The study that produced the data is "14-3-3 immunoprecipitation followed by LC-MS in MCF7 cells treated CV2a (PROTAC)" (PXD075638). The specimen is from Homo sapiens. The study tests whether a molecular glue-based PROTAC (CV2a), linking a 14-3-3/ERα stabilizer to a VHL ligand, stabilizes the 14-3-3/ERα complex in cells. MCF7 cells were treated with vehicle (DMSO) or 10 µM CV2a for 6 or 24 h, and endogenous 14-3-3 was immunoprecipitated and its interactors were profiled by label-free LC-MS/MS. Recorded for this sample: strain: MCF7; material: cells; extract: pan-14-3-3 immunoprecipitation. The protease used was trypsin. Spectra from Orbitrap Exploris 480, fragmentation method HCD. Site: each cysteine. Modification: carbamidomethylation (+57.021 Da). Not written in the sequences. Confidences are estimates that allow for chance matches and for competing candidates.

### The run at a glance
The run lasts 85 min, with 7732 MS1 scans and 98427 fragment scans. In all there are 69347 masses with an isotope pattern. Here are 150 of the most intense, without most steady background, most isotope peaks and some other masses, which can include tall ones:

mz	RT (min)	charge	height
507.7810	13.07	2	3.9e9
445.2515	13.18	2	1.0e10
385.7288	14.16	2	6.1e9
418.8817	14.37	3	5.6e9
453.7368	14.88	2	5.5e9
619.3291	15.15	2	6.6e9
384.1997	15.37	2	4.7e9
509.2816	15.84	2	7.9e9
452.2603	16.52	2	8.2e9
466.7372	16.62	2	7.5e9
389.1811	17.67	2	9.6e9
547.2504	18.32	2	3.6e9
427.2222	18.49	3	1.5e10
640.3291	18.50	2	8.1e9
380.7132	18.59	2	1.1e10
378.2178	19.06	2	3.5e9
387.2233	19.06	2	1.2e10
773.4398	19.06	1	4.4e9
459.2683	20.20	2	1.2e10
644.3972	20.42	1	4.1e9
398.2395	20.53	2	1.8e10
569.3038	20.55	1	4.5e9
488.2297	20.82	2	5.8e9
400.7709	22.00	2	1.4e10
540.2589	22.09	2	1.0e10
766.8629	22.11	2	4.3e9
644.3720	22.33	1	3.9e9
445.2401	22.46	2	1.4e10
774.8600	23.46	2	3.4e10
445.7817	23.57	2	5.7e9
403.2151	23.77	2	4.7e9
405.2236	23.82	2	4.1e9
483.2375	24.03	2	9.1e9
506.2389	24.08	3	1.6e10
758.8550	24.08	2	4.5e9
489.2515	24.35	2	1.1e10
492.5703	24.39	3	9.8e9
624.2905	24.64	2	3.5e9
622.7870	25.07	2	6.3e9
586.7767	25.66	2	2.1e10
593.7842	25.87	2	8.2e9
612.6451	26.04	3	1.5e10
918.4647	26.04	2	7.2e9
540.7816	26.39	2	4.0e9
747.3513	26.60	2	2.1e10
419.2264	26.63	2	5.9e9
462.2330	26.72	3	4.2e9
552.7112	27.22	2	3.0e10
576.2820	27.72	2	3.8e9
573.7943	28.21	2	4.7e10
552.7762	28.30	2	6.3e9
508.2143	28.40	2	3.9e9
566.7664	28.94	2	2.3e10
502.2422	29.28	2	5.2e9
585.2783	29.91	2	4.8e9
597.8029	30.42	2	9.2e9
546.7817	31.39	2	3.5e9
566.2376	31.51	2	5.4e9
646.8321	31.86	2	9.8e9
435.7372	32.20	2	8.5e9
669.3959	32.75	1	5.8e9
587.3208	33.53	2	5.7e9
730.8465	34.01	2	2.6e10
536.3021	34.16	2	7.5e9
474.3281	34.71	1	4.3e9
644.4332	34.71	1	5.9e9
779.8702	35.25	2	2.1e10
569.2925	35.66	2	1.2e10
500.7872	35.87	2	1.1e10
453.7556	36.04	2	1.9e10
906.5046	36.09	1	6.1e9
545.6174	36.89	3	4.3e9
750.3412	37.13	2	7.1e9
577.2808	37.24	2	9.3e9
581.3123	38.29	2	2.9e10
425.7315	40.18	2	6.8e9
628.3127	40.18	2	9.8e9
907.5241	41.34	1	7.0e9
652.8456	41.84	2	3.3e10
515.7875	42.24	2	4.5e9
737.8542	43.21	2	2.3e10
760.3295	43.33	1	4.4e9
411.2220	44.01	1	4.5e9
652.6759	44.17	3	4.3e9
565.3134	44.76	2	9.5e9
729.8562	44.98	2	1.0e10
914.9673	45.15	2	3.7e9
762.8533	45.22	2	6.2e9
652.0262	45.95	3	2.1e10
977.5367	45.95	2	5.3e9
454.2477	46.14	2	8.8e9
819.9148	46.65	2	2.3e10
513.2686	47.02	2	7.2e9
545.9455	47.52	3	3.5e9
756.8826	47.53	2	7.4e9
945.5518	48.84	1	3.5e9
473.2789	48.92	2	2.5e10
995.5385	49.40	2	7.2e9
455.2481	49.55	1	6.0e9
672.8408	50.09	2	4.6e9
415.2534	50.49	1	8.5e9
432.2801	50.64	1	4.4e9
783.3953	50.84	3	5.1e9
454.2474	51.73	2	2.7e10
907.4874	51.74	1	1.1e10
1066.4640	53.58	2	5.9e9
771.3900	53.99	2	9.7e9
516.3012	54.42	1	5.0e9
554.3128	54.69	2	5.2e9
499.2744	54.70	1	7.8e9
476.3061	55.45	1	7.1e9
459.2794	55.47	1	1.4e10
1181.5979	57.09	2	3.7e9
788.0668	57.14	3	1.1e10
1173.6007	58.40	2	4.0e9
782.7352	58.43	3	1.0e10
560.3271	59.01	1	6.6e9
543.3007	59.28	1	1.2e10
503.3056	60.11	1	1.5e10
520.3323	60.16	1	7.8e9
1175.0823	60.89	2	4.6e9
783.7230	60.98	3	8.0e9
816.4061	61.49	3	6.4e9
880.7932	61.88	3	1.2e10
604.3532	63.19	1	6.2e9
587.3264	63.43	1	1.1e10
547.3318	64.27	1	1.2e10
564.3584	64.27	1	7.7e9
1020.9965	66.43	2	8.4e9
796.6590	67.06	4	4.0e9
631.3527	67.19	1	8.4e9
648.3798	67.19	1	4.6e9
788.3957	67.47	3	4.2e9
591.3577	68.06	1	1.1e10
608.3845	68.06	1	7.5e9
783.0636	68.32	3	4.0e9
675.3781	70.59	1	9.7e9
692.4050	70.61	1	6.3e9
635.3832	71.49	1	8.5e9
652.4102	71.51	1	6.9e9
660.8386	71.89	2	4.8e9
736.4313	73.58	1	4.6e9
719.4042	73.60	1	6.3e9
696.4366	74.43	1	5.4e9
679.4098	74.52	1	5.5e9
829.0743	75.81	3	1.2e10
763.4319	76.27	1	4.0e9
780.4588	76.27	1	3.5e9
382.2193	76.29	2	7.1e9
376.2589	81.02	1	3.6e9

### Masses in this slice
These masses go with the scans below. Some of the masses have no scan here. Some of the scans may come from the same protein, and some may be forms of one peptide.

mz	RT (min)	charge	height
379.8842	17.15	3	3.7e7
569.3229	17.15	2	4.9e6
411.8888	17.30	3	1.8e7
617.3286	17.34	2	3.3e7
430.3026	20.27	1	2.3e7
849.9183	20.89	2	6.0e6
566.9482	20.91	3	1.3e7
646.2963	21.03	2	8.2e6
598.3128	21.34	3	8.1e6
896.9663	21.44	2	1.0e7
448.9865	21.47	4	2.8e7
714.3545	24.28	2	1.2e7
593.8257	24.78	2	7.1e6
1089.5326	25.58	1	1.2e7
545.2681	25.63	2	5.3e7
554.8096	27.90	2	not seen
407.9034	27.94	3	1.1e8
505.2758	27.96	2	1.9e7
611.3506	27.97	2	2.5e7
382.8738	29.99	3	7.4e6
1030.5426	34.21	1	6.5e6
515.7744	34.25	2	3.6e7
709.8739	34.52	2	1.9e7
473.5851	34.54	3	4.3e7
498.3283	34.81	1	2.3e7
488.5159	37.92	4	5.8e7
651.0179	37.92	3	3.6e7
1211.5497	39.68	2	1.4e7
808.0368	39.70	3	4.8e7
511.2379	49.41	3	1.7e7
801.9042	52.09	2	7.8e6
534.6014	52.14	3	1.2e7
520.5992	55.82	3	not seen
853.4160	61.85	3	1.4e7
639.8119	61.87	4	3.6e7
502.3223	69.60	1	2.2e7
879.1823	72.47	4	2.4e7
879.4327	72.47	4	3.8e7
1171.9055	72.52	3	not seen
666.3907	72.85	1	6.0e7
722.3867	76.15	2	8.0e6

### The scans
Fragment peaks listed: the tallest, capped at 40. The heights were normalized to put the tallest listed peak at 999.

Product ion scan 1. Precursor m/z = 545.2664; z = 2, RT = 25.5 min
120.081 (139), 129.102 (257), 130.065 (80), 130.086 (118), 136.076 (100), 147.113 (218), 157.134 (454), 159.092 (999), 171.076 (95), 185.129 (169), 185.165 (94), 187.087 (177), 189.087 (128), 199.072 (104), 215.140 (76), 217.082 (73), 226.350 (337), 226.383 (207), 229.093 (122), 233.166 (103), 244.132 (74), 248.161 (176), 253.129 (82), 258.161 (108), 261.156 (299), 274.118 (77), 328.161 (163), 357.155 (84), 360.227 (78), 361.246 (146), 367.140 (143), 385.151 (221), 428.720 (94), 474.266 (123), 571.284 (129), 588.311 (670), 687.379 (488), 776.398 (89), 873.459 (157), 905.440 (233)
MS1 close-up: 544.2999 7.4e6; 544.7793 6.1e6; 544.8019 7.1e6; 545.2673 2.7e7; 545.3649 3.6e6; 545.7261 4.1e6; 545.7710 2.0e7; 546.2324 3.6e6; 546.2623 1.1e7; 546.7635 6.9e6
Matched peaks:
| m/z | ion |
|---|---|
| 159.092 | imm(W) |
| 588.311 | y5 |
| 687.379 | y6 |
| 261.156 | y2 |
| 129.102 | y1-18 |
| 385.151 | b3-18 |
| 147.113 | y1 |
| 328.161 | internal VNN |
| 873.459 | y7 |
| 571.284 | y5-17 |
| 189.087 | a2 |
| 474.266 | y4 |
| 229.093 | internal NN |
| 130.086 | y1-17 |
| 199.072 | b2-18 |
| 428.720 | y7-17^2 |
| 360.227 | y3 |
| 274.118 | internal SW |
| 244.132 | y2-17 |
| 217.082 | b2 |
What it could be:
1) ESWVNNVNK	0.90
Source protein: Synaptotagmin-like protein 2 (SYTL2, Q9HCH5)

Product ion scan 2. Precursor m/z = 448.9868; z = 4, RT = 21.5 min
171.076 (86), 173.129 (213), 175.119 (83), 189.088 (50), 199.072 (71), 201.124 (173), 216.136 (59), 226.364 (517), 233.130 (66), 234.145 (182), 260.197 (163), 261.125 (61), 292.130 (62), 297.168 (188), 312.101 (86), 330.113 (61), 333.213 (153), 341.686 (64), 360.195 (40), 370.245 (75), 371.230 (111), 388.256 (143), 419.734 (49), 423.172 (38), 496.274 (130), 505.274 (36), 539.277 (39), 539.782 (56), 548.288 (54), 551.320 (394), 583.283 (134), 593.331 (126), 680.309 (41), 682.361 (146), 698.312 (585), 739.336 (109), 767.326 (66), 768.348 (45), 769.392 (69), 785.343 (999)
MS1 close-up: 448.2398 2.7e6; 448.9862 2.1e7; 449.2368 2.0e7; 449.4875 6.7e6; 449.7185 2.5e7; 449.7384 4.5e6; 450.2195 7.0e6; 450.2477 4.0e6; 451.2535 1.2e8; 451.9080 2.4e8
Matched peaks:
| m/z | ion |
|---|---|
| 297.168 | y5^2 |
| 234.145 | y2 |
| 333.213 | y3 |
| 496.274 | y4 |
| 593.331 | y5 |
| 216.136 | y2-18 |
| 548.288 | b10-18^2 |
| 419.734 | b7^2 |
What it could be:
1) KPSLFHQSTSSPYVSK	0.90
Source protein: Synaptotagmin-like protein 2 (SYTL2, Q9HCH5)

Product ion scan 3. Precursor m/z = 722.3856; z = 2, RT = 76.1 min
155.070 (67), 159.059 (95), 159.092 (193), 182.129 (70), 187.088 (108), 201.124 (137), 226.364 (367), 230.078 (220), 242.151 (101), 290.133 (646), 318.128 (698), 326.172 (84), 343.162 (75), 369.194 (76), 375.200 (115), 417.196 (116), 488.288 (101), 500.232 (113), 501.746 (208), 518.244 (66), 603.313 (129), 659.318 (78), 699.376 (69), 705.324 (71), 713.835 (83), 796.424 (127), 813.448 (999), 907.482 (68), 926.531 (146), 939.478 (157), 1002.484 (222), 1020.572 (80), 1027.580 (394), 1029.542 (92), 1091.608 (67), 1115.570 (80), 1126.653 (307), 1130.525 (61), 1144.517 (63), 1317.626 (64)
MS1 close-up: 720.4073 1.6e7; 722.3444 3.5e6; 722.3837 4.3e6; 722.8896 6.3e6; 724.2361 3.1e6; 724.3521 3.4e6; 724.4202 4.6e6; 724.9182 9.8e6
Matched peaks:
| m/z | ion |
|---|---|
| 813.448 | y7 |
| 318.128 | b2 |
| 290.133 | a2 |
| 1027.580 | y9 |
| 1126.653 | y10 |
| 159.092 | imm(W) |
| 926.531 | y8 |
| 201.124 | internal VT |
| 603.313 | y5 |
| 796.424 | y7-17 |
| 417.196 | b3 |
| 375.200 | y3 |
| 500.232 | b4-18 |
| 488.288 | y4 |
| 326.172 | internal PID |
| 343.162 | internal DLN |
| 699.376 | y6-17 |
| 518.244 | b4 |
What it could be:
1) MWVTLPIDLNNK	0.99
Source protein: Calcium-binding and coiled-coil domain-containing protein 2 (CALCOCO2, Q13137)

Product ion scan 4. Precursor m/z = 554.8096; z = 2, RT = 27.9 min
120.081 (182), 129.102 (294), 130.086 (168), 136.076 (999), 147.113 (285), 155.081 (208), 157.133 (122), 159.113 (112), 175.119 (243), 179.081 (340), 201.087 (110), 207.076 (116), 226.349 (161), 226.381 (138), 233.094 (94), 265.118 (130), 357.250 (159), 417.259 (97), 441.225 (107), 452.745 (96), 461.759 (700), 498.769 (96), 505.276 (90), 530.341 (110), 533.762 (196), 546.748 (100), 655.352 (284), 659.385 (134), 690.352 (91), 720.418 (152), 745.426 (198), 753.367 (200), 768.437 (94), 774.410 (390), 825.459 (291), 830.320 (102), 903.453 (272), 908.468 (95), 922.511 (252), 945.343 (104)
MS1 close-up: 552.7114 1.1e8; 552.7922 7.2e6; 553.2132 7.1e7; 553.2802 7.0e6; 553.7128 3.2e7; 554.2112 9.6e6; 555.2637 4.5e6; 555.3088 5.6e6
Matched peaks:
| m/z | ion |
|---|---|
| 461.759 | y8^2 |
| 825.459 | y7 |
| 655.352 | y5 |
| 922.511 | y8 |
| 175.119 | y1 |
| 159.113 | a2 |
| 441.225 | y3 |
| 768.437 | y6 |
| 505.276 | y9^2 |
What it could be:
1) VSPGLTIHER	0.99
Source protein: Synaptotagmin-like protein 2 (SYTL2, Q9HCH5)

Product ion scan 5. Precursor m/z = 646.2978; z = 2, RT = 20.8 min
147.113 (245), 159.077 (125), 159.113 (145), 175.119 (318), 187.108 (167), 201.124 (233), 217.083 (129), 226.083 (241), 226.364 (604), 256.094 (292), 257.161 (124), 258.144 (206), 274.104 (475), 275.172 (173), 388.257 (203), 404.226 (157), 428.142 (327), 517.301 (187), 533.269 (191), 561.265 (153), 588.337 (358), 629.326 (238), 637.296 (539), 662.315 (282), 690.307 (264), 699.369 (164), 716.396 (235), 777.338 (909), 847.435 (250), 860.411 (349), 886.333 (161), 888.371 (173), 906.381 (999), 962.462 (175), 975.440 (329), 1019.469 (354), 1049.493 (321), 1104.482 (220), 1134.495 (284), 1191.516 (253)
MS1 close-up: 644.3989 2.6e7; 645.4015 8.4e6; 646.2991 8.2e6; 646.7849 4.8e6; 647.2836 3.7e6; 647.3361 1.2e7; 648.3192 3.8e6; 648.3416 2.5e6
Matched peaks:
| m/z | ion |
|---|---|
| 637.296 | precursor-18^2 |
| 588.337 | y5 |
| 428.142 | b4-17 |
| 1049.493 | y9 |
| 847.435 | y7 |
| 147.113 | y1 |
| 226.083 | b2-17 |
| 716.396 | y6 |
| 258.144 | y2-17 |
| 388.257 | y3 |
| 517.301 | y4 |
| 962.462 | y8 |
| 275.172 | y2 |
| 699.369 | y6-17 |
| 886.333 | b8-18 |
| 257.161 | y2-18 |
What it could be:
1) QNSDMQAELQK	0.90
Source protein: Calcium-binding and coiled-coil domain-containing protein 2 (CALCOCO2, Q13137)
Likely interfering peptide: ASDLEDEESAAR/2 at m/z 646.78, with b2 159.077, y1 175.119, b3 274.104, y4 404.226, y5 533.269, y6 662.315, y7 777.338, y8 906.381, y9 1019.469, y10 1134.495

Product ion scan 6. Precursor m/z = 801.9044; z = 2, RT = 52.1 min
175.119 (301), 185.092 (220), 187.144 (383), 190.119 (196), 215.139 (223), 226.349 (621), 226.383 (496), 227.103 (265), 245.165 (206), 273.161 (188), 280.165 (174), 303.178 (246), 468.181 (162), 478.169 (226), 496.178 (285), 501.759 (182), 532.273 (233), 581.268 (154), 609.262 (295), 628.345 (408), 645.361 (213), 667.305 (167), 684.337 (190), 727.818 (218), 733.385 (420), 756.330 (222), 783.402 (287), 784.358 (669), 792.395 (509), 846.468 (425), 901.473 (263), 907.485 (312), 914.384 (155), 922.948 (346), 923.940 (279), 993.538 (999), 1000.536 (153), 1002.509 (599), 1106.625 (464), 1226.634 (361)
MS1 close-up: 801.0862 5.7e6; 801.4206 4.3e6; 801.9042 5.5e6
Matched peaks:
| m/z | ion |
|---|---|
| 993.538 | y8 |
| 792.395 | precursor-18^2 |
| 1106.625 | y9 |
| 846.468 | y7 |
| 733.385 | y6 |
| 628.345 | y5-18 |
| 187.144 | internal LT-28 |
| 175.119 | y1 |
| 609.262 | b5 |
| 496.178 | b4 |
| 303.178 | y2 |
| 478.169 | b4-18 |
| 215.139 | internal LT |
| 756.330 | b6 |
| 468.181 | a4 |
| 581.268 | a5 |
What it could be:
1) ENDHLFLSLTEQR with an M+1 precursor	0.99
Source protein: Calcium-binding and coiled-coil domain-containing protein 2 (CALCOCO2, Q13137)

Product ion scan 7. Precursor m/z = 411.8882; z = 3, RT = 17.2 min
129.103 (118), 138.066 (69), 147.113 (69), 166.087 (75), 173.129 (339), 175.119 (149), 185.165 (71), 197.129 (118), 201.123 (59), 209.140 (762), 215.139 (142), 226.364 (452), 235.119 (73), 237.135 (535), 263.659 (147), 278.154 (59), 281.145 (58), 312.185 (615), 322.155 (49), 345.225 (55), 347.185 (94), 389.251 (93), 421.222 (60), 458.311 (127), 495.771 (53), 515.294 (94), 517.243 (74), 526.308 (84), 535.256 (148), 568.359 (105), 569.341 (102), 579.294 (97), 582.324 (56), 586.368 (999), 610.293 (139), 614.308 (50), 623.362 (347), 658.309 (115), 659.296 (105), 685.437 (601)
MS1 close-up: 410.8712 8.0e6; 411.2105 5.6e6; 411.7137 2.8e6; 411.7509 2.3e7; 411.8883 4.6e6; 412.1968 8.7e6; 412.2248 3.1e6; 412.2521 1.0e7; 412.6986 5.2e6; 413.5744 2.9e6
Matched peaks:
| m/z | ion |
|---|---|
| 535.256 | y4 |
| 129.103 | y1-18 |
| 517.243 | y4-18 |
| 147.113 | y1 |
| 278.154 | y2 |
| 582.324 | b5-18 |
What it could be:
1) KLEQTVEQMK	0.90
Source protein: Calcium-binding and coiled-coil domain-containing protein 2 (CALCOCO2, Q13137)
Likely interfering peptide: HVQLLGR/2 at m/z 411.75, with y1 175.119, b2 237.135, y3 345.225, y4 458.311, y5 586.368, y6 685.437

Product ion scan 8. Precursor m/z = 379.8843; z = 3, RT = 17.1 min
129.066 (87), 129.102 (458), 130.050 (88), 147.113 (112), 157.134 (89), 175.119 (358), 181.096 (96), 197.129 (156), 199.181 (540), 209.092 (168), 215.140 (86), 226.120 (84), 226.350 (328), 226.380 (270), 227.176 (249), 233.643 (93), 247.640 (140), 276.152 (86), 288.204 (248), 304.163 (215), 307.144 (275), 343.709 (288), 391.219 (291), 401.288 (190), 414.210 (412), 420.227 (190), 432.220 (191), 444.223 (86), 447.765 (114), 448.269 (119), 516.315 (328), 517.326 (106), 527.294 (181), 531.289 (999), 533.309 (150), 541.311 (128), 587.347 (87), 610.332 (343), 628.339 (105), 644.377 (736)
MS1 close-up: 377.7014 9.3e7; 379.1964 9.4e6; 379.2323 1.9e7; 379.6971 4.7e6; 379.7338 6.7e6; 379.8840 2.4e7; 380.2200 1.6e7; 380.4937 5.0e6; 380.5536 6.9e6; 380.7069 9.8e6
Matched peaks:
| m/z | ion |
|---|---|
| 644.377 | y6 |
| 175.119 | y1 |
| 516.315 | y4 |
| 391.219 | y7^2 |
| 288.204 | y2 |
| 401.288 | y3 |
| 247.640 | b4^2 |
| 448.269 | y8^2+i |
| 447.765 | y8^2 |
| 587.347 | y5 |
| 276.152 | b5^2 |
| 226.120 | b2-18 |
What it could be:
1) DKIHGADIIR	0.99
Source protein: Synaptotagmin-like protein 2 (SYTL2, Q9HCH5)

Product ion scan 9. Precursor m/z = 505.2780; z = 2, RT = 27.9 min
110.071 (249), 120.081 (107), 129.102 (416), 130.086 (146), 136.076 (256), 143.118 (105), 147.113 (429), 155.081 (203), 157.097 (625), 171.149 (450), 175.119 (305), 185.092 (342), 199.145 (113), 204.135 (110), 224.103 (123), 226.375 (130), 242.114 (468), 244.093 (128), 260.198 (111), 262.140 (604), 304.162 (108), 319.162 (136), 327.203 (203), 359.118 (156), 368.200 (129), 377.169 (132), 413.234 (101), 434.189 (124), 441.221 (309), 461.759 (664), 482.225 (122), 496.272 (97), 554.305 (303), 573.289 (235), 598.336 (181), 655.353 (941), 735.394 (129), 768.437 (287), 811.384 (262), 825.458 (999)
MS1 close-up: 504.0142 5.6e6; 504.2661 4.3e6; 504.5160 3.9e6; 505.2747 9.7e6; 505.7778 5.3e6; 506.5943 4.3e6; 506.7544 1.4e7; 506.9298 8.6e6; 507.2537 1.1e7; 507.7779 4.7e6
Against scan 4, the neutral mass is about 99.06 Da lighter. Recurring here: scan 4's y1, y3, y5, y6, y7 and y8^2.
Matched peaks:
| m/z | ion |
|---|---|
| 825.458 | y7 |
| 655.353 | y5 |
| 461.759 | y8^2 |
| 157.097 | a2 |
| 242.114 | b3 |
| 185.092 | b2 |
| 441.221 | y3 |
| 175.119 | y1 |
| 554.305 | y4 |
| 768.437 | y6 |
| 110.071 | imm(H) |
| 155.081 | internal PG |
| 224.103 | b3-18 |
| 304.162 | y2 |
| 413.234 | y7^2 |
| 496.272 | precursor-18^2 |
What it could be:
1) SPGLTIHER	0.99
Source protein: Synaptotagmin-like protein 2 (SYTL2, Q9HCH5) (or a close relative)

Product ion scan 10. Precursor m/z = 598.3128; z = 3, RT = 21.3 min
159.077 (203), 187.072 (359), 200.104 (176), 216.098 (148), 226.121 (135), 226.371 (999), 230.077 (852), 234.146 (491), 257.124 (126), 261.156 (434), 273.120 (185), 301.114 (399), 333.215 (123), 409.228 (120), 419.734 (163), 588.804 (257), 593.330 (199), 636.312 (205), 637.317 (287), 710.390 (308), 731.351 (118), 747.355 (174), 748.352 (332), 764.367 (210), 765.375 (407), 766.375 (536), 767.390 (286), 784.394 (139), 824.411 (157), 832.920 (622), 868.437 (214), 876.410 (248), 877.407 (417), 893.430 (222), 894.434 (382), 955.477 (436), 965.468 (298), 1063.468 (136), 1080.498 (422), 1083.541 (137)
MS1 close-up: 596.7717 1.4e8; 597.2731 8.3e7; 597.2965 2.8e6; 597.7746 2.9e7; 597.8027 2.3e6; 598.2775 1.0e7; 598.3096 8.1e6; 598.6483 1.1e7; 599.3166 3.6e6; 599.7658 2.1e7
The same neutral mass as scan 2, at another charge and at about the same time. Shared peaks include scan 2's b7^2, y2, y3 and y5.
Matched peaks:
| m/z | ion |
|---|---|
| 832.920 | y15^2 |
| 234.146 | y2 |
| 955.477 | y9 |
| 767.390 | y7 |
| 868.437 | y8 |
| 593.330 | y5 |
| 419.734 | b7^2 |
| 824.411 | y15-17^2 |
| 784.394 | y14^2 |
| 1083.541 | y10 |
| 333.215 | y3 |
What it could be:
1) KPSLFHQSTSSPYVSK	0.99
Source protein: Synaptotagmin-like protein 2 (SYTL2, Q9HCH5)

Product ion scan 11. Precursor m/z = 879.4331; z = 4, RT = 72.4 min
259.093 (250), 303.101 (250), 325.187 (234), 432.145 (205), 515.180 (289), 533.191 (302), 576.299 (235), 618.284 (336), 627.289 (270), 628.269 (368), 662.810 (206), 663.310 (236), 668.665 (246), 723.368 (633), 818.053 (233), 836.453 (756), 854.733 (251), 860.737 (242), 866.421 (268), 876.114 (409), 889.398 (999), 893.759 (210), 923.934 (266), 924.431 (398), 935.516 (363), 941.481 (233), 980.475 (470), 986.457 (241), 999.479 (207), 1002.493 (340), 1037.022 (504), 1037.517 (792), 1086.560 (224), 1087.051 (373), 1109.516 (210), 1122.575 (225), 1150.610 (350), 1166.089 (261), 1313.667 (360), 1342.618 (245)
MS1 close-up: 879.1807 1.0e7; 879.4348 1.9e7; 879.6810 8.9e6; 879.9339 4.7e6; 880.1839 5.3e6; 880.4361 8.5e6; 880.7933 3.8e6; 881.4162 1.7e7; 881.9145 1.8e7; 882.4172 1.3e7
Matched peaks: no assignments
What it could be: unassigned

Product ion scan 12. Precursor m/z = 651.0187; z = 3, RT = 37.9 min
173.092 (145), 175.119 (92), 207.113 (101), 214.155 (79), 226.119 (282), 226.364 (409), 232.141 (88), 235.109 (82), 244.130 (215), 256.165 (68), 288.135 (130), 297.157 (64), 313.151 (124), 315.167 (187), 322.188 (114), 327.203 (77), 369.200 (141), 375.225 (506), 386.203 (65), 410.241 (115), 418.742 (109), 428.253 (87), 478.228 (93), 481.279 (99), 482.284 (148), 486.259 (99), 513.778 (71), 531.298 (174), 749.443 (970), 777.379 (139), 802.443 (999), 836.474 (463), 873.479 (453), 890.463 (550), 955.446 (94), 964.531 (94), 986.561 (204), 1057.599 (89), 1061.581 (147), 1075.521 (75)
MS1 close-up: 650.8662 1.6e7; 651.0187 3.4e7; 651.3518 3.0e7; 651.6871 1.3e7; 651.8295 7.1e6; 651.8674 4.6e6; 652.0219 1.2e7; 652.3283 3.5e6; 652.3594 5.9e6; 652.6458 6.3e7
Matched peaks:
| m/z | ion |
|---|---|
| 749.443 | y7 |
| 890.463 | b8 |
| 375.225 | y7^2 |
| 836.474 | y8 |
| 226.119 | internal PQ |
| 531.298 | y10^2 |
| 482.284 | y4 |
| 1061.581 | y10 |
| 369.200 | y3 |
| 777.379 | b7 |
| 288.135 | b3-18 |
| 313.151 | internal PQS |
| 418.742 | y8^2 |
| 207.113 | a2 |
| 486.259 | internal KDEL |
| 964.531 | y9 |
| 175.119 | y1 |
| 232.141 | y2 |
| 235.109 | b2 |
What it could be:
1) FSAVKDELPQSPGLIHGR	0.99
Source protein: Synaptotagmin-like protein 2 (SYTL2, Q9HCH5)
Likely interfering peptide: TAAALAPASLTSAR/2 at m/z 650.87, with b2 173.092, b3 244.130, b4 315.167, b5 428.253, y8 802.443, y9 873.479, y10 986.561, y11 1057.599

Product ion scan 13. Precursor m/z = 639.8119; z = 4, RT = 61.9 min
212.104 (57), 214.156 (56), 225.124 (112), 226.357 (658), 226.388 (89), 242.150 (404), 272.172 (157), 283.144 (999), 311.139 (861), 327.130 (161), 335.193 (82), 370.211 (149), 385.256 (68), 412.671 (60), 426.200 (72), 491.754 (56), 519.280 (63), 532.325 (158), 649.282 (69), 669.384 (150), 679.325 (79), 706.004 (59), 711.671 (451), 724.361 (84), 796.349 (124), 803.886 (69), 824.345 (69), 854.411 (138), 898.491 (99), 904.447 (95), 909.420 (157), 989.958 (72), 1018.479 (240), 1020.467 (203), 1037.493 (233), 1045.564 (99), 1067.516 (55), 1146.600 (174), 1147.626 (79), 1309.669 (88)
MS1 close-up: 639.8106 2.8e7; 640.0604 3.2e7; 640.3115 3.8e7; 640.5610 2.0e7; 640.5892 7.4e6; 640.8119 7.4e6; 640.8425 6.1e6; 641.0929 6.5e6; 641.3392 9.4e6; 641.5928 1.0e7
Matched peaks:
| m/z | ion |
|---|---|
| 283.144 | a2 |
| 311.139 | b2 |
| 711.671 | y18^3 |
| 1018.479 | y17^2 |
| 1146.600 | y9 |
| 327.130 | internal PGGD |
| 532.325 | y4 |
| 272.172 | y2 |
| 669.384 | y5 |
| 854.411 | y13^2 |
| 1045.564 | y8 |
| 898.491 | y7 |
| 1309.669 | y10 |
| 335.193 | y5^2 |
| 679.325 | y17^3 |
| 989.958 | y16^2 |
| 426.200 | internal PGGDV |
| 803.886 | y12^2 |
| 385.256 | y3 |
| 212.104 | internal PGG |
What it could be:
1) FYIPGGDVTCHYTFTQHFIPR	0.99
Source protein: Calcium-binding and coiled-coil domain-containing protein 2 (CALCOCO2, Q13137)

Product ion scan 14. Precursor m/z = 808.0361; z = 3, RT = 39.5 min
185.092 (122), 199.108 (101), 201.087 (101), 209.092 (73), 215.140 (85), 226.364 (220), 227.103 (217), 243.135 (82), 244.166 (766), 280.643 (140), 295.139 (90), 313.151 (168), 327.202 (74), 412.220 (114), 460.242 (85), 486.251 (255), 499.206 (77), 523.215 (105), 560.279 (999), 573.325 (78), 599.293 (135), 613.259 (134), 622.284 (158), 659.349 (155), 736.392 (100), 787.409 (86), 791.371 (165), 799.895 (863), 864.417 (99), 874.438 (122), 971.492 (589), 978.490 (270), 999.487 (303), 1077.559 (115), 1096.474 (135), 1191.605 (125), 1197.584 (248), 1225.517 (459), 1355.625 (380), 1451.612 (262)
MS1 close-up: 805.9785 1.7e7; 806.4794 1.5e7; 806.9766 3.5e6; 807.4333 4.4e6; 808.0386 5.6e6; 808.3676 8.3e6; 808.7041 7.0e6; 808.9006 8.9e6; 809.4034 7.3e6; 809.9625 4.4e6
Matched peaks:
| m/z | ion |
|---|---|
| 560.279 | y6 |
| 971.492 | y10 |
| 1225.517 | b11 |
| 1451.612 | b13 |
| 486.251 | y10^2 |
| 1197.584 | y12 |
| 227.103 | internal EP |
| 313.151 | internal PSQ |
| 659.349 | y7 |
| 280.643 | y6^2 |
| 1096.474 | b10 |
| 599.293 | y12^2 |
| 613.259 | b11^2 |
| 185.092 | b2 |
| 874.438 | y9 |
| 412.220 | internal PSQV |
| 199.108 | internal EP-28 |
| 295.139 | internal PSQ-18 |
| 787.409 | y8 |
| 215.140 | internal EL-28 |
| 243.135 | internal EL |
| 499.206 | b9^2 |
| 209.092 | internal EP-18 |
What it could be:
1) SPADELSHCVEPEPSQVPGGSSR	0.90
Source protein: Synaptotagmin-like protein 2 (SYTL2, Q9HCH5)

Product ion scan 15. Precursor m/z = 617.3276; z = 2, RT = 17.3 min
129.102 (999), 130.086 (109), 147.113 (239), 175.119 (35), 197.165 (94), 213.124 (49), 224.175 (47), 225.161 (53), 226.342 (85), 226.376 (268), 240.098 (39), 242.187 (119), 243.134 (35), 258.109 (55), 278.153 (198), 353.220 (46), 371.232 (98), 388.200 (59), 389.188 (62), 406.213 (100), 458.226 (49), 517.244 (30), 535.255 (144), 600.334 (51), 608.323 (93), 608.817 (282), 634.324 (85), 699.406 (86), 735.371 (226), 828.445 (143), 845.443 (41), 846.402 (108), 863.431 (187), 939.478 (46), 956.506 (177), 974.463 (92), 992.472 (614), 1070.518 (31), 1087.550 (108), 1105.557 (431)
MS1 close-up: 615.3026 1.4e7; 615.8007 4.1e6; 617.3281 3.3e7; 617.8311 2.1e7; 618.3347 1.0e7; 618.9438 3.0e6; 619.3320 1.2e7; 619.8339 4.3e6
Same neutral mass as scan 7, in a different charge state and at about the same time. Recurring here: scan 7's y1, y2 and y4.
Matched peaks:
| m/z | ion |
|---|---|
| 129.102 | y1-18 |
| 992.472 | y8 |
| 1105.557 | y9 |
| 608.817 | precursor-17^2 |
| 147.113 | y1 |
| 735.371 | y6 |
| 278.153 | y2 |
| 863.431 | y7 |
| 956.506 | b8 |
| 535.255 | y4 |
| 828.445 | b7 |
| 242.187 | b2 |
| 130.086 | y1-17 |
| 1087.550 | b9 |
| 846.402 | y7-17 |
| 406.213 | y3 |
| 371.232 | b3 |
| 608.323 | precursor-18^2 |
| 974.463 | y8-18 |
| 699.406 | b6 |
| 634.324 | y5 |
| 389.188 | y3-17 |
| 388.200 | y3-18 |
| 258.109 | internal EQ |
| 225.161 | b2-17 |
| 600.334 | b5 |
| 458.226 | internal EQTV |
| 224.175 | b2-18 |
| 939.478 | b8-17 |
| 353.220 | b3-18 |
| 240.098 | internal EQ-18 |
| 243.134 | internal LE |
| 1070.518 | b9-17 |
| 517.244 | y4-18 |
What it could be:
1) KLEQTVEQMK	0.99
Source protein: Calcium-binding and coiled-coil domain-containing protein 2 (CALCOCO2, Q13137)

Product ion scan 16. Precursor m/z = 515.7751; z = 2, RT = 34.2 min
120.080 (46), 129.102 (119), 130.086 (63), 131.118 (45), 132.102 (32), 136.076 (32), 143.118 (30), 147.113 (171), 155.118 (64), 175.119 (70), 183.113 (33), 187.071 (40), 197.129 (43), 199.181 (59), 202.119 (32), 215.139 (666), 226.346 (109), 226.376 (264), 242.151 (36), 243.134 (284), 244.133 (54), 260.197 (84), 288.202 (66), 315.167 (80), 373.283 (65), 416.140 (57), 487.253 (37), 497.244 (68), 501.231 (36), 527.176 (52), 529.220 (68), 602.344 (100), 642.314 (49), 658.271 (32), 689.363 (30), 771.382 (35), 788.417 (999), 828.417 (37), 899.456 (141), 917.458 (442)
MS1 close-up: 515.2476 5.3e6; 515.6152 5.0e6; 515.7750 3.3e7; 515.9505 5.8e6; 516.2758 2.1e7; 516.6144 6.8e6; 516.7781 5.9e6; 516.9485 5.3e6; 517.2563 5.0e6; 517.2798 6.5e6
Matched peaks:
| m/z | ion |
|---|---|
| 788.417 | y7 |
| 215.139 | a2 |
| 917.458 | y8 |
| 243.134 | b2 |
| 147.113 | y1 |
| 899.456 | y8-18 |
| 129.102 | y1-18 |
| 602.344 | y5 |
| 260.197 | y2 |
| 373.283 | y3 |
| 130.086 | y1-17 |
| 416.140 | internal GEND |
| 187.071 | internal EG |
| 771.382 | y7-17 |
| 658.271 | b6 |
What it could be:
1) LEGENDLLK	0.99
Source protein: Calcium-binding and coiled-coil domain-containing protein 2 (CALCOCO2, Q13137)

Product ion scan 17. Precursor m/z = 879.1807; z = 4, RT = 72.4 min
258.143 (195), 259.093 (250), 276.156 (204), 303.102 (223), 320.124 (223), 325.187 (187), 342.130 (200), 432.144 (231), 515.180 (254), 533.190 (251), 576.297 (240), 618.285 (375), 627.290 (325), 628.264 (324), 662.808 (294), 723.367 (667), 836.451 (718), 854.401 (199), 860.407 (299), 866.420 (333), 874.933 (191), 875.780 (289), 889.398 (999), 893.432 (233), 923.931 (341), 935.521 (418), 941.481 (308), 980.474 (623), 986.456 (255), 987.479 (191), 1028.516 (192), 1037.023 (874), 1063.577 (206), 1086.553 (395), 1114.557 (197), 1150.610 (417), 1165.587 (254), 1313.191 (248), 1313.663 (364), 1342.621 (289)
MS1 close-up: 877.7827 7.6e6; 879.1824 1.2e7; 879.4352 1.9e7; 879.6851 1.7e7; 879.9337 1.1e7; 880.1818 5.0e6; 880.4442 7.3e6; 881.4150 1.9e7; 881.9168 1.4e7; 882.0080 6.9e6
Matched peaks:
| m/z | ion |
|---|---|
| 889.398 | b7 |
| 1037.023 | y17^2 |
| 836.451 | y7 |
| 723.367 | y6 |
| 980.474 | y16^2 |
| 935.521 | y8 |
| 1150.610 | y10 |
| 1086.553 | y18^2 |
| 923.931 | y15^2 |
| 866.420 | y14^2 |
| 627.290 | b11-18^2 |
| 628.264 | b5-18 |
| 860.407 | b22^3 |
| 662.808 | b12-18^2 |
| 1342.621 | b12 |
| 875.780 | y23^3 |
| 986.456 | b8 |
| 515.180 | b4-18 |
| 1165.587 | y20^2 |
| 533.190 | b4 |
| 259.093 | internal EE |
| 576.297 | y5 |
| 893.432 | b23^3 |
| 432.144 | b3 |
| 303.102 | b2 |
| 1063.577 | y9 |
| 276.156 | y2 |
| 258.143 | y2-18 |
| 874.933 | precursor-17^4 |
What it could be:
1) [+42.0106]-MEETIKDPPTSAVLLDHCHFSQVIFNSVEK	0.99
Source protein: Calcium-binding and coiled-coil domain-containing protein 2 (CALCOCO2, Q13137)

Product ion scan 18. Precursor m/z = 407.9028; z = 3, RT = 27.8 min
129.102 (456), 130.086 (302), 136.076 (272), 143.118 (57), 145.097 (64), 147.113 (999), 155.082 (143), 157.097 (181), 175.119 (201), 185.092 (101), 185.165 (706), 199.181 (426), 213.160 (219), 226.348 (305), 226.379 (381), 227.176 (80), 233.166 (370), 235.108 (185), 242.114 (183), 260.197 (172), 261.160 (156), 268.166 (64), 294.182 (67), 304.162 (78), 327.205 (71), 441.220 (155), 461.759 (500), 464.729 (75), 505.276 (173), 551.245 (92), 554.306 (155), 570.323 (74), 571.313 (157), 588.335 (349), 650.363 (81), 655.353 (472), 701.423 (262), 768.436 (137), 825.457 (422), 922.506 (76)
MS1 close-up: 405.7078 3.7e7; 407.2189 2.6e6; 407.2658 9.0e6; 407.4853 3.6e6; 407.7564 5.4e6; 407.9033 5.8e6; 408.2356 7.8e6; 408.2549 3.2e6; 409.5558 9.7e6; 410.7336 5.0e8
Relative to scan 4, the neutral mass is about 113.08 Da heavier. Recurring here: scan 4's y1, y3, y5, y6, y7, y8, y8^2 and y9^2.
Matched peaks:
| m/z | ion |
|---|---|
| 185.165 | a2 |
| 461.759 | y8^2 |
| 655.353 | y5 |
| 825.457 | y7 |
| 213.160 | b2 |
| 175.119 | y1 |
| 242.114 | internal SPG |
| 505.276 | y9^2 |
| 441.220 | y3 |
| 554.306 | y4 |
| 768.436 | y6 |
| 304.162 | y2 |
| 922.506 | y8 |
| 268.166 | internal PGL |
What it could be:
1) IVSPGLTIHER	0.99
Source protein: Synaptotagmin-like protein 2 (SYTL2, Q9HCH5)

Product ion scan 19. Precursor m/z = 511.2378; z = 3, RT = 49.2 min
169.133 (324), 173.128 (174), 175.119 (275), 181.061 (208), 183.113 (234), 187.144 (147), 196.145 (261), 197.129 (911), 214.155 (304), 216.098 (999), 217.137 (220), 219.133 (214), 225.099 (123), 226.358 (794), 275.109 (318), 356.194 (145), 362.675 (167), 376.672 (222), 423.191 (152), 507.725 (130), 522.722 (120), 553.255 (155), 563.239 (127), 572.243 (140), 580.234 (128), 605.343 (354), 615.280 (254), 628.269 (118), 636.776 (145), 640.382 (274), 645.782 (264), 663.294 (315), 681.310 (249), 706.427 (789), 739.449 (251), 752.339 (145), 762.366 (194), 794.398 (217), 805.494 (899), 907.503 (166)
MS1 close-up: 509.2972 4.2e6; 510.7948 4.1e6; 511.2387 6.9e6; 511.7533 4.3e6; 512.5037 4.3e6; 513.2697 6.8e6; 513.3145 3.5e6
Matched peaks:
| m/z | ion |
|---|---|
| 663.294 | y5 |
| 214.155 | a2 |
| 645.782 | y10^2 |
| 615.280 | b5-18 |
| 376.672 | b6-18^2 |
| 219.133 | y2 |
| 762.366 | y6 |
| 356.194 | y3 |
| 636.776 | y10-18^2 |
| 752.339 | b6-18 |
| 572.243 | y9^2 |
| 507.725 | y8^2 |
| 563.239 | y9-18^2 |
What it could be:
1) QIFEDHVFCHSL	0.99
Source protein: Calcium-binding and coiled-coil domain-containing protein 2 (CALCOCO2, Q13137)
Likely interfering peptide: LRDAAIVIQCAFR/3 at m/z 511.62, with y1 175.119, y4 553.255, b6 640.382, y5 681.310, b7 739.449, y6 794.398

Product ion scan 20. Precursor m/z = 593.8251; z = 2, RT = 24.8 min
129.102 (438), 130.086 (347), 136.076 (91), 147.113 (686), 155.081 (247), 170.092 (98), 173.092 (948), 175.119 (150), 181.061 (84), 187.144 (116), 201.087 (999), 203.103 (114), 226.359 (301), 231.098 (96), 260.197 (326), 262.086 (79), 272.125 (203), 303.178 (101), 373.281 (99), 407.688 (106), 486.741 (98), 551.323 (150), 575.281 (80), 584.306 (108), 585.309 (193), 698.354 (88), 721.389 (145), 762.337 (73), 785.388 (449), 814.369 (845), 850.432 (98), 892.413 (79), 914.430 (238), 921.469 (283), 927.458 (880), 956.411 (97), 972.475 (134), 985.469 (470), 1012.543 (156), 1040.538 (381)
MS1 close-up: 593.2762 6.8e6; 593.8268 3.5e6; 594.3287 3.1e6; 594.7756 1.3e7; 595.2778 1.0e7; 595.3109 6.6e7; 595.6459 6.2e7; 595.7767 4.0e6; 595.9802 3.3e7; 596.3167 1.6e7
Compared with scan 16, this peptide measures about 156.10 Da heavier. The peaks in common include that scan's y1, y2 and y3. Moved by the same mass: scan 16's b6 to 814.369 (b7 here).
Matched peaks:
| m/z | ion |
|---|---|
| 927.458 | b8 |
| 814.369 | b7 |
| 147.113 | y1 |
| 129.102 | y1-18 |
| 1040.538 | b9 |
| 130.086 | y1-17 |
| 260.197 | y2 |
| 1012.543 | a9 |
| 407.688 | b7^2 |
| 373.281 | y3 |
What it could be:
1) RLEGENDLLK	0.85
Source protein: Calcium-binding and coiled-coil domain-containing protein 2 (CALCOCO2, Q13137)

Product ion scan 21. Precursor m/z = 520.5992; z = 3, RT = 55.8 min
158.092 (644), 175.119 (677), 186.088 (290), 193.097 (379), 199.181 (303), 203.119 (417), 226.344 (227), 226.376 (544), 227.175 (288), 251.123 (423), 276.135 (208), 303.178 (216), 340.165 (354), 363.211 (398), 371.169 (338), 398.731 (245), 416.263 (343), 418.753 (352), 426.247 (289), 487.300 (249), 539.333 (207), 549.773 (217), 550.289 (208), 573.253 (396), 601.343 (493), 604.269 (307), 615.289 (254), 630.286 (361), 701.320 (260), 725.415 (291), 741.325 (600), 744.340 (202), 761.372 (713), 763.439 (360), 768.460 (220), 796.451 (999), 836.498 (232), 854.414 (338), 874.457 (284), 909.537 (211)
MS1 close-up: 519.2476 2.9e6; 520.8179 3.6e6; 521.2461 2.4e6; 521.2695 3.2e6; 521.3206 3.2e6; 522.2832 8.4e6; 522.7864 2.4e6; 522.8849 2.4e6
Matched peaks:
| m/z | ion |
|---|---|
| 761.372 | y6 |
| 175.119 | y1 |
| 158.092 | y1-17 |
| 601.343 | y5 |
| 573.253 | b5 |
| 416.263 | y3 |
| 874.457 | y7 |
| 487.300 | y4 |
| 303.178 | y2 |
| 744.340 | y6-17 |
What it could be:
1) LSENEIICNALQR	0.99
Source protein: Calcium-binding and coiled-coil domain-containing protein 2 (CALCOCO2, Q13137)

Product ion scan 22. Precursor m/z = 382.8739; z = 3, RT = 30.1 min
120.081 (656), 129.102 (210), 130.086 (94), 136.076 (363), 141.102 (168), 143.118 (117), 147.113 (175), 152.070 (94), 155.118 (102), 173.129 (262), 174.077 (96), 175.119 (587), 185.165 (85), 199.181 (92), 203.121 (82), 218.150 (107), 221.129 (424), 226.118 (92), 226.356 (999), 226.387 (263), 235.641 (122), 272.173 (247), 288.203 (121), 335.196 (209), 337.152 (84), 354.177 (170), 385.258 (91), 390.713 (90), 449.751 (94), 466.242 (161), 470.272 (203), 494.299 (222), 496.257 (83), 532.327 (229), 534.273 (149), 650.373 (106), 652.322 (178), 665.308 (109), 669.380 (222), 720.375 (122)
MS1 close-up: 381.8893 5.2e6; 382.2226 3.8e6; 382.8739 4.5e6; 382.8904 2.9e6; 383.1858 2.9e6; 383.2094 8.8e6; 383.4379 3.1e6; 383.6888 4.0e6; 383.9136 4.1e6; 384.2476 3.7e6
Compared with scan 13, this peptide measures about 1409.62 Da lighter. The peaks in common include scan 13's y2, y3, y4, y5 and y5^2.
Matched peaks:
| m/z | ion |
|---|---|
| 120.081 | imm(F) |
| 175.119 | y1 |
| 221.129 | a2 |
| 272.173 | y2 |
| 532.327 | y4 |
| 669.380 | y5 |
| 335.196 | y5^2 |
| 449.751 | y7^2 |
| 385.258 | y3 |
| 390.713 | y6-17^2 |
What it could be:
1) TFTQHFIPR	0.99
Source protein: Calcium-binding and coiled-coil domain-containing protein 2 (CALCOCO2, Q13137)

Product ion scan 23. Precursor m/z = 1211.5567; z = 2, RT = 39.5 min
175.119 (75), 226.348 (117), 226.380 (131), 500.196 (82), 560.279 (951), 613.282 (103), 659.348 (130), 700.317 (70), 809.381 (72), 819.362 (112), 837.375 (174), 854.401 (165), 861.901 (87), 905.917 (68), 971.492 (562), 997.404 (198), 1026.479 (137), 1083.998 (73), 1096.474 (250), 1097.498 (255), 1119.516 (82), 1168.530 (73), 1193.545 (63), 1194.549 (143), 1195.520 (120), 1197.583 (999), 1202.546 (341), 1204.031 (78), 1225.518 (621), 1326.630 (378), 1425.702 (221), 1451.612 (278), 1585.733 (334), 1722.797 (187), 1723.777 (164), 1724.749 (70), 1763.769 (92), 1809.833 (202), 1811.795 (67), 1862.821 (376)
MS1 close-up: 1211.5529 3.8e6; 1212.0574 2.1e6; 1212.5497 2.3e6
The same neutral mass as scan 14, in a different charge state and at about the same time. The peaks in common include that scan's b10, b11, b13, y6, y7, y10 and y12.
Matched peaks:
| m/z | ion |
|---|---|
| 1197.583 | y12 |
| 560.279 | y6 |
| 1225.518 | b11 |
| 971.492 | y10 |
| 1326.630 | y13 |
| 1862.821 | b17 |
| 1202.546 | precursor-18^2 |
| 1585.733 | y15 |
| 1451.612 | b13 |
| 1096.474 | b10 |
| 1425.702 | y14 |
| 1809.833 | y17 |
| 997.404 | b9 |
| 1722.797 | y16 |
| 837.375 | b8 |
| 1026.479 | y19^2 |
| 659.348 | y7 |
| 819.362 | b8-18 |
| 613.282 | b6 |
| 1763.769 | b16 |
| 861.901 | y16^2 |
| 500.196 | b5 |
| 1119.516 | y21^2 |
| 175.119 | y1 |
| 1083.998 | y20^2 |
| 809.381 | a8 |
| 700.317 | b7 |
What it could be:
1) SPADELSHCVEPEPSQVPGGSSR	0.99
Source protein: Synaptotagmin-like protein 2 (SYTL2, Q9HCH5)

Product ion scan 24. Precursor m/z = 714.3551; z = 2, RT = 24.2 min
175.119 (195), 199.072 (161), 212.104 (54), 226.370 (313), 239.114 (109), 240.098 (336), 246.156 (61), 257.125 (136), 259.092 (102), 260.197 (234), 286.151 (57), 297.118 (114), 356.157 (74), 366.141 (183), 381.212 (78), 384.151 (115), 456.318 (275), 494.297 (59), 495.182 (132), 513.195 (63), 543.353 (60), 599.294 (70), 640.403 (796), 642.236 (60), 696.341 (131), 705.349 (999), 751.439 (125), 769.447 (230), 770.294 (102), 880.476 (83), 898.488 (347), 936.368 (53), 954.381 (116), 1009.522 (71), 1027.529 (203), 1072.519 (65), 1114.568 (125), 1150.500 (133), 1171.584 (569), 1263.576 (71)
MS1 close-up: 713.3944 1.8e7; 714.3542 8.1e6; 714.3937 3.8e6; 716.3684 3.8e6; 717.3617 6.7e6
Matched peaks:
| m/z | ion |
|---|---|
| 705.349 | precursor-18^2 |
| 640.403 | y6 |
| 1171.584 | y11 |
| 898.488 | y8 |
| 240.098 | b2-17 |
| 456.318 | y4 |
| 260.197 | y2 |
| 769.447 | y7 |
| 1027.529 | y9 |
| 257.125 | b2 |
| 1150.500 | b11-18 |
| 751.439 | y7-18 |
| 1114.568 | y10 |
| 954.381 | b9-18 |
| 384.151 | b4-17 |
| 297.118 | b3-17 |
| 239.114 | b2-18 |
| 259.092 | internal EE |
| 770.294 | b7-18 |
| 880.476 | y8-18 |
| 381.212 | internal PSPV |
| 1263.576 | b12-18 |
| 1009.522 | y9-18 |
| 513.195 | b5-17 |
| 543.353 | y5 |
| 642.236 | b6-17 |
| 494.297 | internal PSPVL |
| 286.151 | a3 |
What it could be:
1) QQGSEEEPSPVLK	0.99
Source protein: Synaptotagmin-like protein 2 (SYTL2, Q9HCH5)

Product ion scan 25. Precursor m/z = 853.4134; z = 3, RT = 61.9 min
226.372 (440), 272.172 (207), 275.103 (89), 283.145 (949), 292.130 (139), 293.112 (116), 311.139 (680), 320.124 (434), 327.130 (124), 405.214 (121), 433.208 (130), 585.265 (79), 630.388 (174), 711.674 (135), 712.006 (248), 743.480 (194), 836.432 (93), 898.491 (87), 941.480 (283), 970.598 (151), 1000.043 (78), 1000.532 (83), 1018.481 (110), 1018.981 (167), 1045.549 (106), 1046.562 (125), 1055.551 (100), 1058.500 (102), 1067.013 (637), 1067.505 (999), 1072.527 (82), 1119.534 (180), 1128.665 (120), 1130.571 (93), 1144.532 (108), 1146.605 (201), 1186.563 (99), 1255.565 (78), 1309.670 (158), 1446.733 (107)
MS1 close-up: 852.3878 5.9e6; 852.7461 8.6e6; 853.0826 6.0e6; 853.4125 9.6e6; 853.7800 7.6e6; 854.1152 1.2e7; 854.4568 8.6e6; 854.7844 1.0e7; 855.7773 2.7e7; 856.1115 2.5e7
Matched peaks:
| m/z | ion |
|---|---|
| 283.145 | a2 |
| 311.139 | b2 |
| 712.006 | y18^3+i |
| 272.172 | y2 |
| 1146.605 | y9 |
| 1018.981 | y17^2+i |
| 1309.670 | y10 |
| 711.674 | y18^3 |
| 1046.562 | y8+i |
| 327.130 | internal PGGD |
| 1018.481 | y17^2 |
| 1446.733 | y11 |
| 1045.549 | y8 |
| 898.491 | y7 |
What it could be:
1) FYIPGGDVTCHYTFTQHFIPR with an M+2 precursor	0.90
Source protein: Calcium-binding and coiled-coil domain-containing protein 2 (CALCOCO2, Q13137)

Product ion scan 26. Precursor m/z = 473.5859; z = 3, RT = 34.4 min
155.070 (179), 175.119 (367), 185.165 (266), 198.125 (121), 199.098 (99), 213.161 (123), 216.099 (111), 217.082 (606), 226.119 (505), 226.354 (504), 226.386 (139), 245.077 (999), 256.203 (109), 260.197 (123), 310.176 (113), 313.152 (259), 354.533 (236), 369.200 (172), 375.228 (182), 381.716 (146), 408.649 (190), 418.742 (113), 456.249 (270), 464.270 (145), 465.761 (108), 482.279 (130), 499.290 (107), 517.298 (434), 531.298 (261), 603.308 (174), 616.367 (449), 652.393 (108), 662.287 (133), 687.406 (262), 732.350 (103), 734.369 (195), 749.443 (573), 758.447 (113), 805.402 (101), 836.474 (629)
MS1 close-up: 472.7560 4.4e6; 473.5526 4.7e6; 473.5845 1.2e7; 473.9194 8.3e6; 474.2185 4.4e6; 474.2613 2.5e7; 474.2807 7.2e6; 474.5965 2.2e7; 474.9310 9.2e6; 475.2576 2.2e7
Against scan 12, this peptide measures about 532.30 Da lighter. The peaks in common include scan 12's y1, y3, y7, y7^2, y8, y8^2 and y10^2. Moved by the same mass: that scan's b7 to 245.077 (b2 here).
Matched peaks:
| m/z | ion |
|---|---|
| 245.077 | b2 |
| 836.474 | y8 |
| 217.082 | a2 |
| 749.443 | y7 |
| 226.119 | internal PQ |
| 175.119 | y1 |
| 531.298 | y10^2 |
| 313.152 | internal PQS |
| 354.533 | y10^3 |
| 375.228 | y7^2 |
| 369.200 | y3 |
| 198.125 | internal PQ-28 |
| 418.742 | y8^2 |
| 216.099 | internal QS |
| 652.393 | y6 |
What it could be:
1) DELPQSPGLIHGR	0.99
Source protein: Synaptotagmin-like protein 2 (SYTL2, Q9HCH5)
Likely interfering peptide: LKEYEAAVEQLK/3 at m/z 474.26, with y2 260.197, y4 517.298, y5 616.367, y6 687.406, b6 734.369, y7 758.447

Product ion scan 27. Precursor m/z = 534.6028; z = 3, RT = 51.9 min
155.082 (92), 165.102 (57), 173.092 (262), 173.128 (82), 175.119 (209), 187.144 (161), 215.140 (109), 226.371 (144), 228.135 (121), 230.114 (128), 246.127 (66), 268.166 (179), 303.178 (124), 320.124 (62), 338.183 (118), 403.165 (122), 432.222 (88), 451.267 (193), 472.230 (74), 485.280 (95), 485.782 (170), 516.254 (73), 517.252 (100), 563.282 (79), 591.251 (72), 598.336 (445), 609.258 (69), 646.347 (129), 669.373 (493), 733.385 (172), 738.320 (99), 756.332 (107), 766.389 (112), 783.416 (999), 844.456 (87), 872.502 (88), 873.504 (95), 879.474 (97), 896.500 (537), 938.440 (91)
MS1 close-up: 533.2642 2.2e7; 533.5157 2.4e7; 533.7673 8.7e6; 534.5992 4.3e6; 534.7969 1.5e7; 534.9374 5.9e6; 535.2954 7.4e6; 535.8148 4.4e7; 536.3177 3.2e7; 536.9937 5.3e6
Matched peaks:
| m/z | ion |
|---|---|
| 175.119 | y1 |
| 733.385 | y6 |
| 646.347 | y5 |
| 303.178 | y2 |
| 756.332 | b6 |
| 738.320 | b6-18 |
| 938.440 | b8-18 |
| 432.222 | y3 |
| 591.251 | b5-18 |
| 609.258 | b5 |
What it could be:
1) ENDHLFLSLTEQR	0.99
Source protein: Calcium-binding and coiled-coil domain-containing protein 2 (CALCOCO2, Q13137)
Likely interfering peptide: ATLNAFLYR/2 at m/z 534.80, with b2 173.092, y2 338.183, y3 451.267, y4 598.336, y5 669.373, y6 783.416, y7 896.500

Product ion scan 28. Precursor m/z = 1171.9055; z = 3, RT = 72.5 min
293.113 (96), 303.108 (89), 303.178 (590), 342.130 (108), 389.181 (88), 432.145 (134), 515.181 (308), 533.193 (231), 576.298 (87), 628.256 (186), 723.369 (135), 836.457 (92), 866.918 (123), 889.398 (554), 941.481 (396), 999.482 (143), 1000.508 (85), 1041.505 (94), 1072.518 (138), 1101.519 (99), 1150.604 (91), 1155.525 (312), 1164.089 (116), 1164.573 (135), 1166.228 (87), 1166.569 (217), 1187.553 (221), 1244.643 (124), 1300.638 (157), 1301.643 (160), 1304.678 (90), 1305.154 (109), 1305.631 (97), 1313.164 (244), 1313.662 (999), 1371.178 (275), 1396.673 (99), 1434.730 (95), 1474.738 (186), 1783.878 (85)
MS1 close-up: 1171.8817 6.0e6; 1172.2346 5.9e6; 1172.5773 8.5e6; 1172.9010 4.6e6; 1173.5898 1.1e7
The same neutral mass as scan 17, at another charge and at about the same time. Recurring here: that scan's b3, b4, b7, y5, y6, y7 and y10.
Matched peaks:
| m/z | ion |
|---|---|
| 889.398 | b7 |
| 515.181 | b4-18 |
| 1313.164 | y23^2 |
| 533.193 | b4 |
| 1166.569 | precursor-17^3+i |
| 723.369 | y6 |
| 432.145 | b3 |
| 1434.730 | y12 |
| 836.457 | y7 |
| 1150.604 | y10 |
| 576.298 | y5 |
| 1166.228 | precursor-17^3 |
What it could be:
1) [+42.0106]-MEETIKDPPTSAVLLDHCHFSQVIFNSVEK	0.90
Source protein: Calcium-binding and coiled-coil domain-containing protein 2 (CALCOCO2, Q13137)

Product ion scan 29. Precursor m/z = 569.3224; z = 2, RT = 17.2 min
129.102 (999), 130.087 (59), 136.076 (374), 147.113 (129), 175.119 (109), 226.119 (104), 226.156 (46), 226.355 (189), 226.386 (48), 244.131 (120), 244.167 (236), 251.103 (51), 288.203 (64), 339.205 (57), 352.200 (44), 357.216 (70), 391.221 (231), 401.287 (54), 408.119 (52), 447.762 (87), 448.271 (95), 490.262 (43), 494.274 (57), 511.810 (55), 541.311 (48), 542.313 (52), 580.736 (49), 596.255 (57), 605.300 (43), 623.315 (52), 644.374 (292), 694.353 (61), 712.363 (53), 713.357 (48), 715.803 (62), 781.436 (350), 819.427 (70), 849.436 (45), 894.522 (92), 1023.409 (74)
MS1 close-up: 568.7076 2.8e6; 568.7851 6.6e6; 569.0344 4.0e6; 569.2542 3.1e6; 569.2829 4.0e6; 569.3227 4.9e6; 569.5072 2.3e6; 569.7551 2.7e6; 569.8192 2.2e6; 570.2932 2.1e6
The same neutral mass as scan 8, at another charge and at about the same time. Recurring here: scan 8's y1, y2, y3, y6, y7^2 and y8^2.
Matched peaks:
| m/z | ion |
|---|---|
| 781.436 | y7 |
| 644.374 | y6 |
| 391.221 | y7^2 |
| 244.131 | b2 |
| 175.119 | y1 |
| 226.119 | b2-18 |
| 894.522 | y8 |
| 447.762 | y8^2 |
| 357.216 | b3 |
| 288.203 | y2 |
| 494.274 | b4 |
| 339.205 | b3-18 |
| 511.810 | y9^2 |
| 401.287 | y3 |
| 605.300 | b6-17 |
What it could be:
1) DKIHGADIIR	0.99
Source protein: Synaptotagmin-like protein 2 (SYTL2, Q9HCH5)

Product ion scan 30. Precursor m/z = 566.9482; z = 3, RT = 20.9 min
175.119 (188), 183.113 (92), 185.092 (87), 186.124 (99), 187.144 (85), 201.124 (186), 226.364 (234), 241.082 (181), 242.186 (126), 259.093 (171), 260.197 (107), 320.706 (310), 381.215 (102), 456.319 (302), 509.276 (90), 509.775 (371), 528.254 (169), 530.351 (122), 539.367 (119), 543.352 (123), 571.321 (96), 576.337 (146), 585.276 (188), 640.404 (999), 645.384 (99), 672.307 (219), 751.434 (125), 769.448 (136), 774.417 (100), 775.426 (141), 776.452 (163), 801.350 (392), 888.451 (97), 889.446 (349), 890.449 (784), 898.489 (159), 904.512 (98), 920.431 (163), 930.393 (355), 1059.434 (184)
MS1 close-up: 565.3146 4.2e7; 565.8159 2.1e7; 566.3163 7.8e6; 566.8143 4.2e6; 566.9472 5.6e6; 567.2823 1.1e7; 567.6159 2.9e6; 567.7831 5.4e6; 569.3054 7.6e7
Relative to scan 24, the neutral mass is about 271.13 Da heavier. The peaks in common include scan 24's y2, y4, y5, y6, y7 and y8. Moved by the same mass: scan 24's b2 to 528.254 (b4 here).
Matched peaks:
| m/z | ion |
|---|---|
| 640.404 | y6 |
| 801.350 | b7 |
| 930.393 | b8 |
| 320.706 | y6^2 |
| 456.319 | y4 |
| 672.307 | b6 |
| 585.276 | b5 |
| 1059.434 | b9 |
| 241.082 | internal EE-18 |
| 259.093 | internal EE |
| 528.254 | b4 |
| 898.489 | y8 |
| 769.448 | y7 |
| 242.186 | y2-18 |
| 751.434 | y7-18 |
| 543.352 | y5 |
| 260.197 | y2 |
| 381.215 | internal PSPV |
| 185.092 | internal PS |
What it could be:
1) DRQQGSEEEPSPVLK	0.99
Source protein: Synaptotagmin-like protein 2 (SYTL2, Q9HCH5)

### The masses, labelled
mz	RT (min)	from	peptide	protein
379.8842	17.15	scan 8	DKIHGADIIR	SYTL2
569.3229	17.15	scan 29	DKIHGADIIR	SYTL2
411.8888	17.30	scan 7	KLEQTVEQMK	CALCOCO2
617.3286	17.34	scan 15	KLEQTVEQMK	CALCOCO2
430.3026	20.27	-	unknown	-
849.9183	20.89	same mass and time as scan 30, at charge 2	DRQQGSEEEPSPVLK	SYTL2
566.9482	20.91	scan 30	DRQQGSEEEPSPVLK	SYTL2
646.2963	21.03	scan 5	QNSDMQAELQK	CALCOCO2
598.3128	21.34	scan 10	KPSLFHQSTSSPYVSK	SYTL2
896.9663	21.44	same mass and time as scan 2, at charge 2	KPSLFHQSTSSPYVSK	SYTL2
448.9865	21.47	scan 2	KPSLFHQSTSSPYVSK	SYTL2
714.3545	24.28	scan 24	QQGSEEEPSPVLK	SYTL2
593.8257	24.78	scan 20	RLEGENDLLK	CALCOCO2
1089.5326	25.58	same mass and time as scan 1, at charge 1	ESWVNNVNK	SYTL2
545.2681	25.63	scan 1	ESWVNNVNK	SYTL2
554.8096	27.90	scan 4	VSPGLTIHER	SYTL2
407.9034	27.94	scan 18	IVSPGLTIHER	SYTL2
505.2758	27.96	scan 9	SPGLTIHER	SYTL2 (or a close relative)
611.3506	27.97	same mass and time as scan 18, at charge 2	IVSPGLTIHER	SYTL2
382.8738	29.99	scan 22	TFTQHFIPR	CALCOCO2
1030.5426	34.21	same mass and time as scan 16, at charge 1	LEGENDLLK	CALCOCO2
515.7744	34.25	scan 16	LEGENDLLK	CALCOCO2
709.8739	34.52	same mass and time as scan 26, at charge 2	DELPQSPGLIHGR	SYTL2
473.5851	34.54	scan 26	DELPQSPGLIHGR	SYTL2
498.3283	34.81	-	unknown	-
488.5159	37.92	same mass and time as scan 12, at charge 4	FSAVKDELPQSPGLIHGR	SYTL2
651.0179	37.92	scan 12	FSAVKDELPQSPGLIHGR	SYTL2
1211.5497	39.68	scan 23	SPADELSHCVEPEPSQVPGGSSR	SYTL2
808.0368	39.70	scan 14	SPADELSHCVEPEPSQVPGGSSR	SYTL2
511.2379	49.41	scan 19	QIFEDHVFCHSL	CALCOCO2
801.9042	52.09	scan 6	ENDHLFLSLTEQR with an M+1 precursor	CALCOCO2
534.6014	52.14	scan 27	ENDHLFLSLTEQR	CALCOCO2
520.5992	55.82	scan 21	LSENEIICNALQR	CALCOCO2
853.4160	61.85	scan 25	FYIPGGDVTCHYTFTQHFIPR with an M+2 precursor	CALCOCO2
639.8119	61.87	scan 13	FYIPGGDVTCHYTFTQHFIPR	CALCOCO2
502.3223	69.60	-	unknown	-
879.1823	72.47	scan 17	[+42.0106]-MEETIKDPPTSAVLLDHCHFSQVIFNSVEK	CALCOCO2
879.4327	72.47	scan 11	unknown	-
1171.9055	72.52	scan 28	[+42.0106]-MEETIKDPPTSAVLLDHCHFSQVIFNSVEK	CALCOCO2
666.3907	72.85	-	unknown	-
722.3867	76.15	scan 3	MWVTLPIDLNNK	CALCOCO2

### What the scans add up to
- Scans 1, 2, 4, 8, 9, 10, 12, 14, 18, 23, 24, 26, 29 and 30: 11 peptides of Synaptotagmin-like protein 2 (SYTL2, Q9HCH5). These scans cover residues 64-73, 97-105, 299-309, 334-351, 388-403 and 460-497 of its 934 residues. 1 of the peptides could also come from a close relative.
- Scans 3, 5, 6, 7, 13, 15, 16, 17, 19, 20, 21, 22, 25, 27 and 28: 11 peptides of Calcium-binding and coiled-coil domain-containing protein 2 (CALCOCO2, Q13137). These scans cover residues 1-51, 73-84, 169-179, 264-276, 281-290, 314-326, 330-339 and 435-446 of its 446 residues.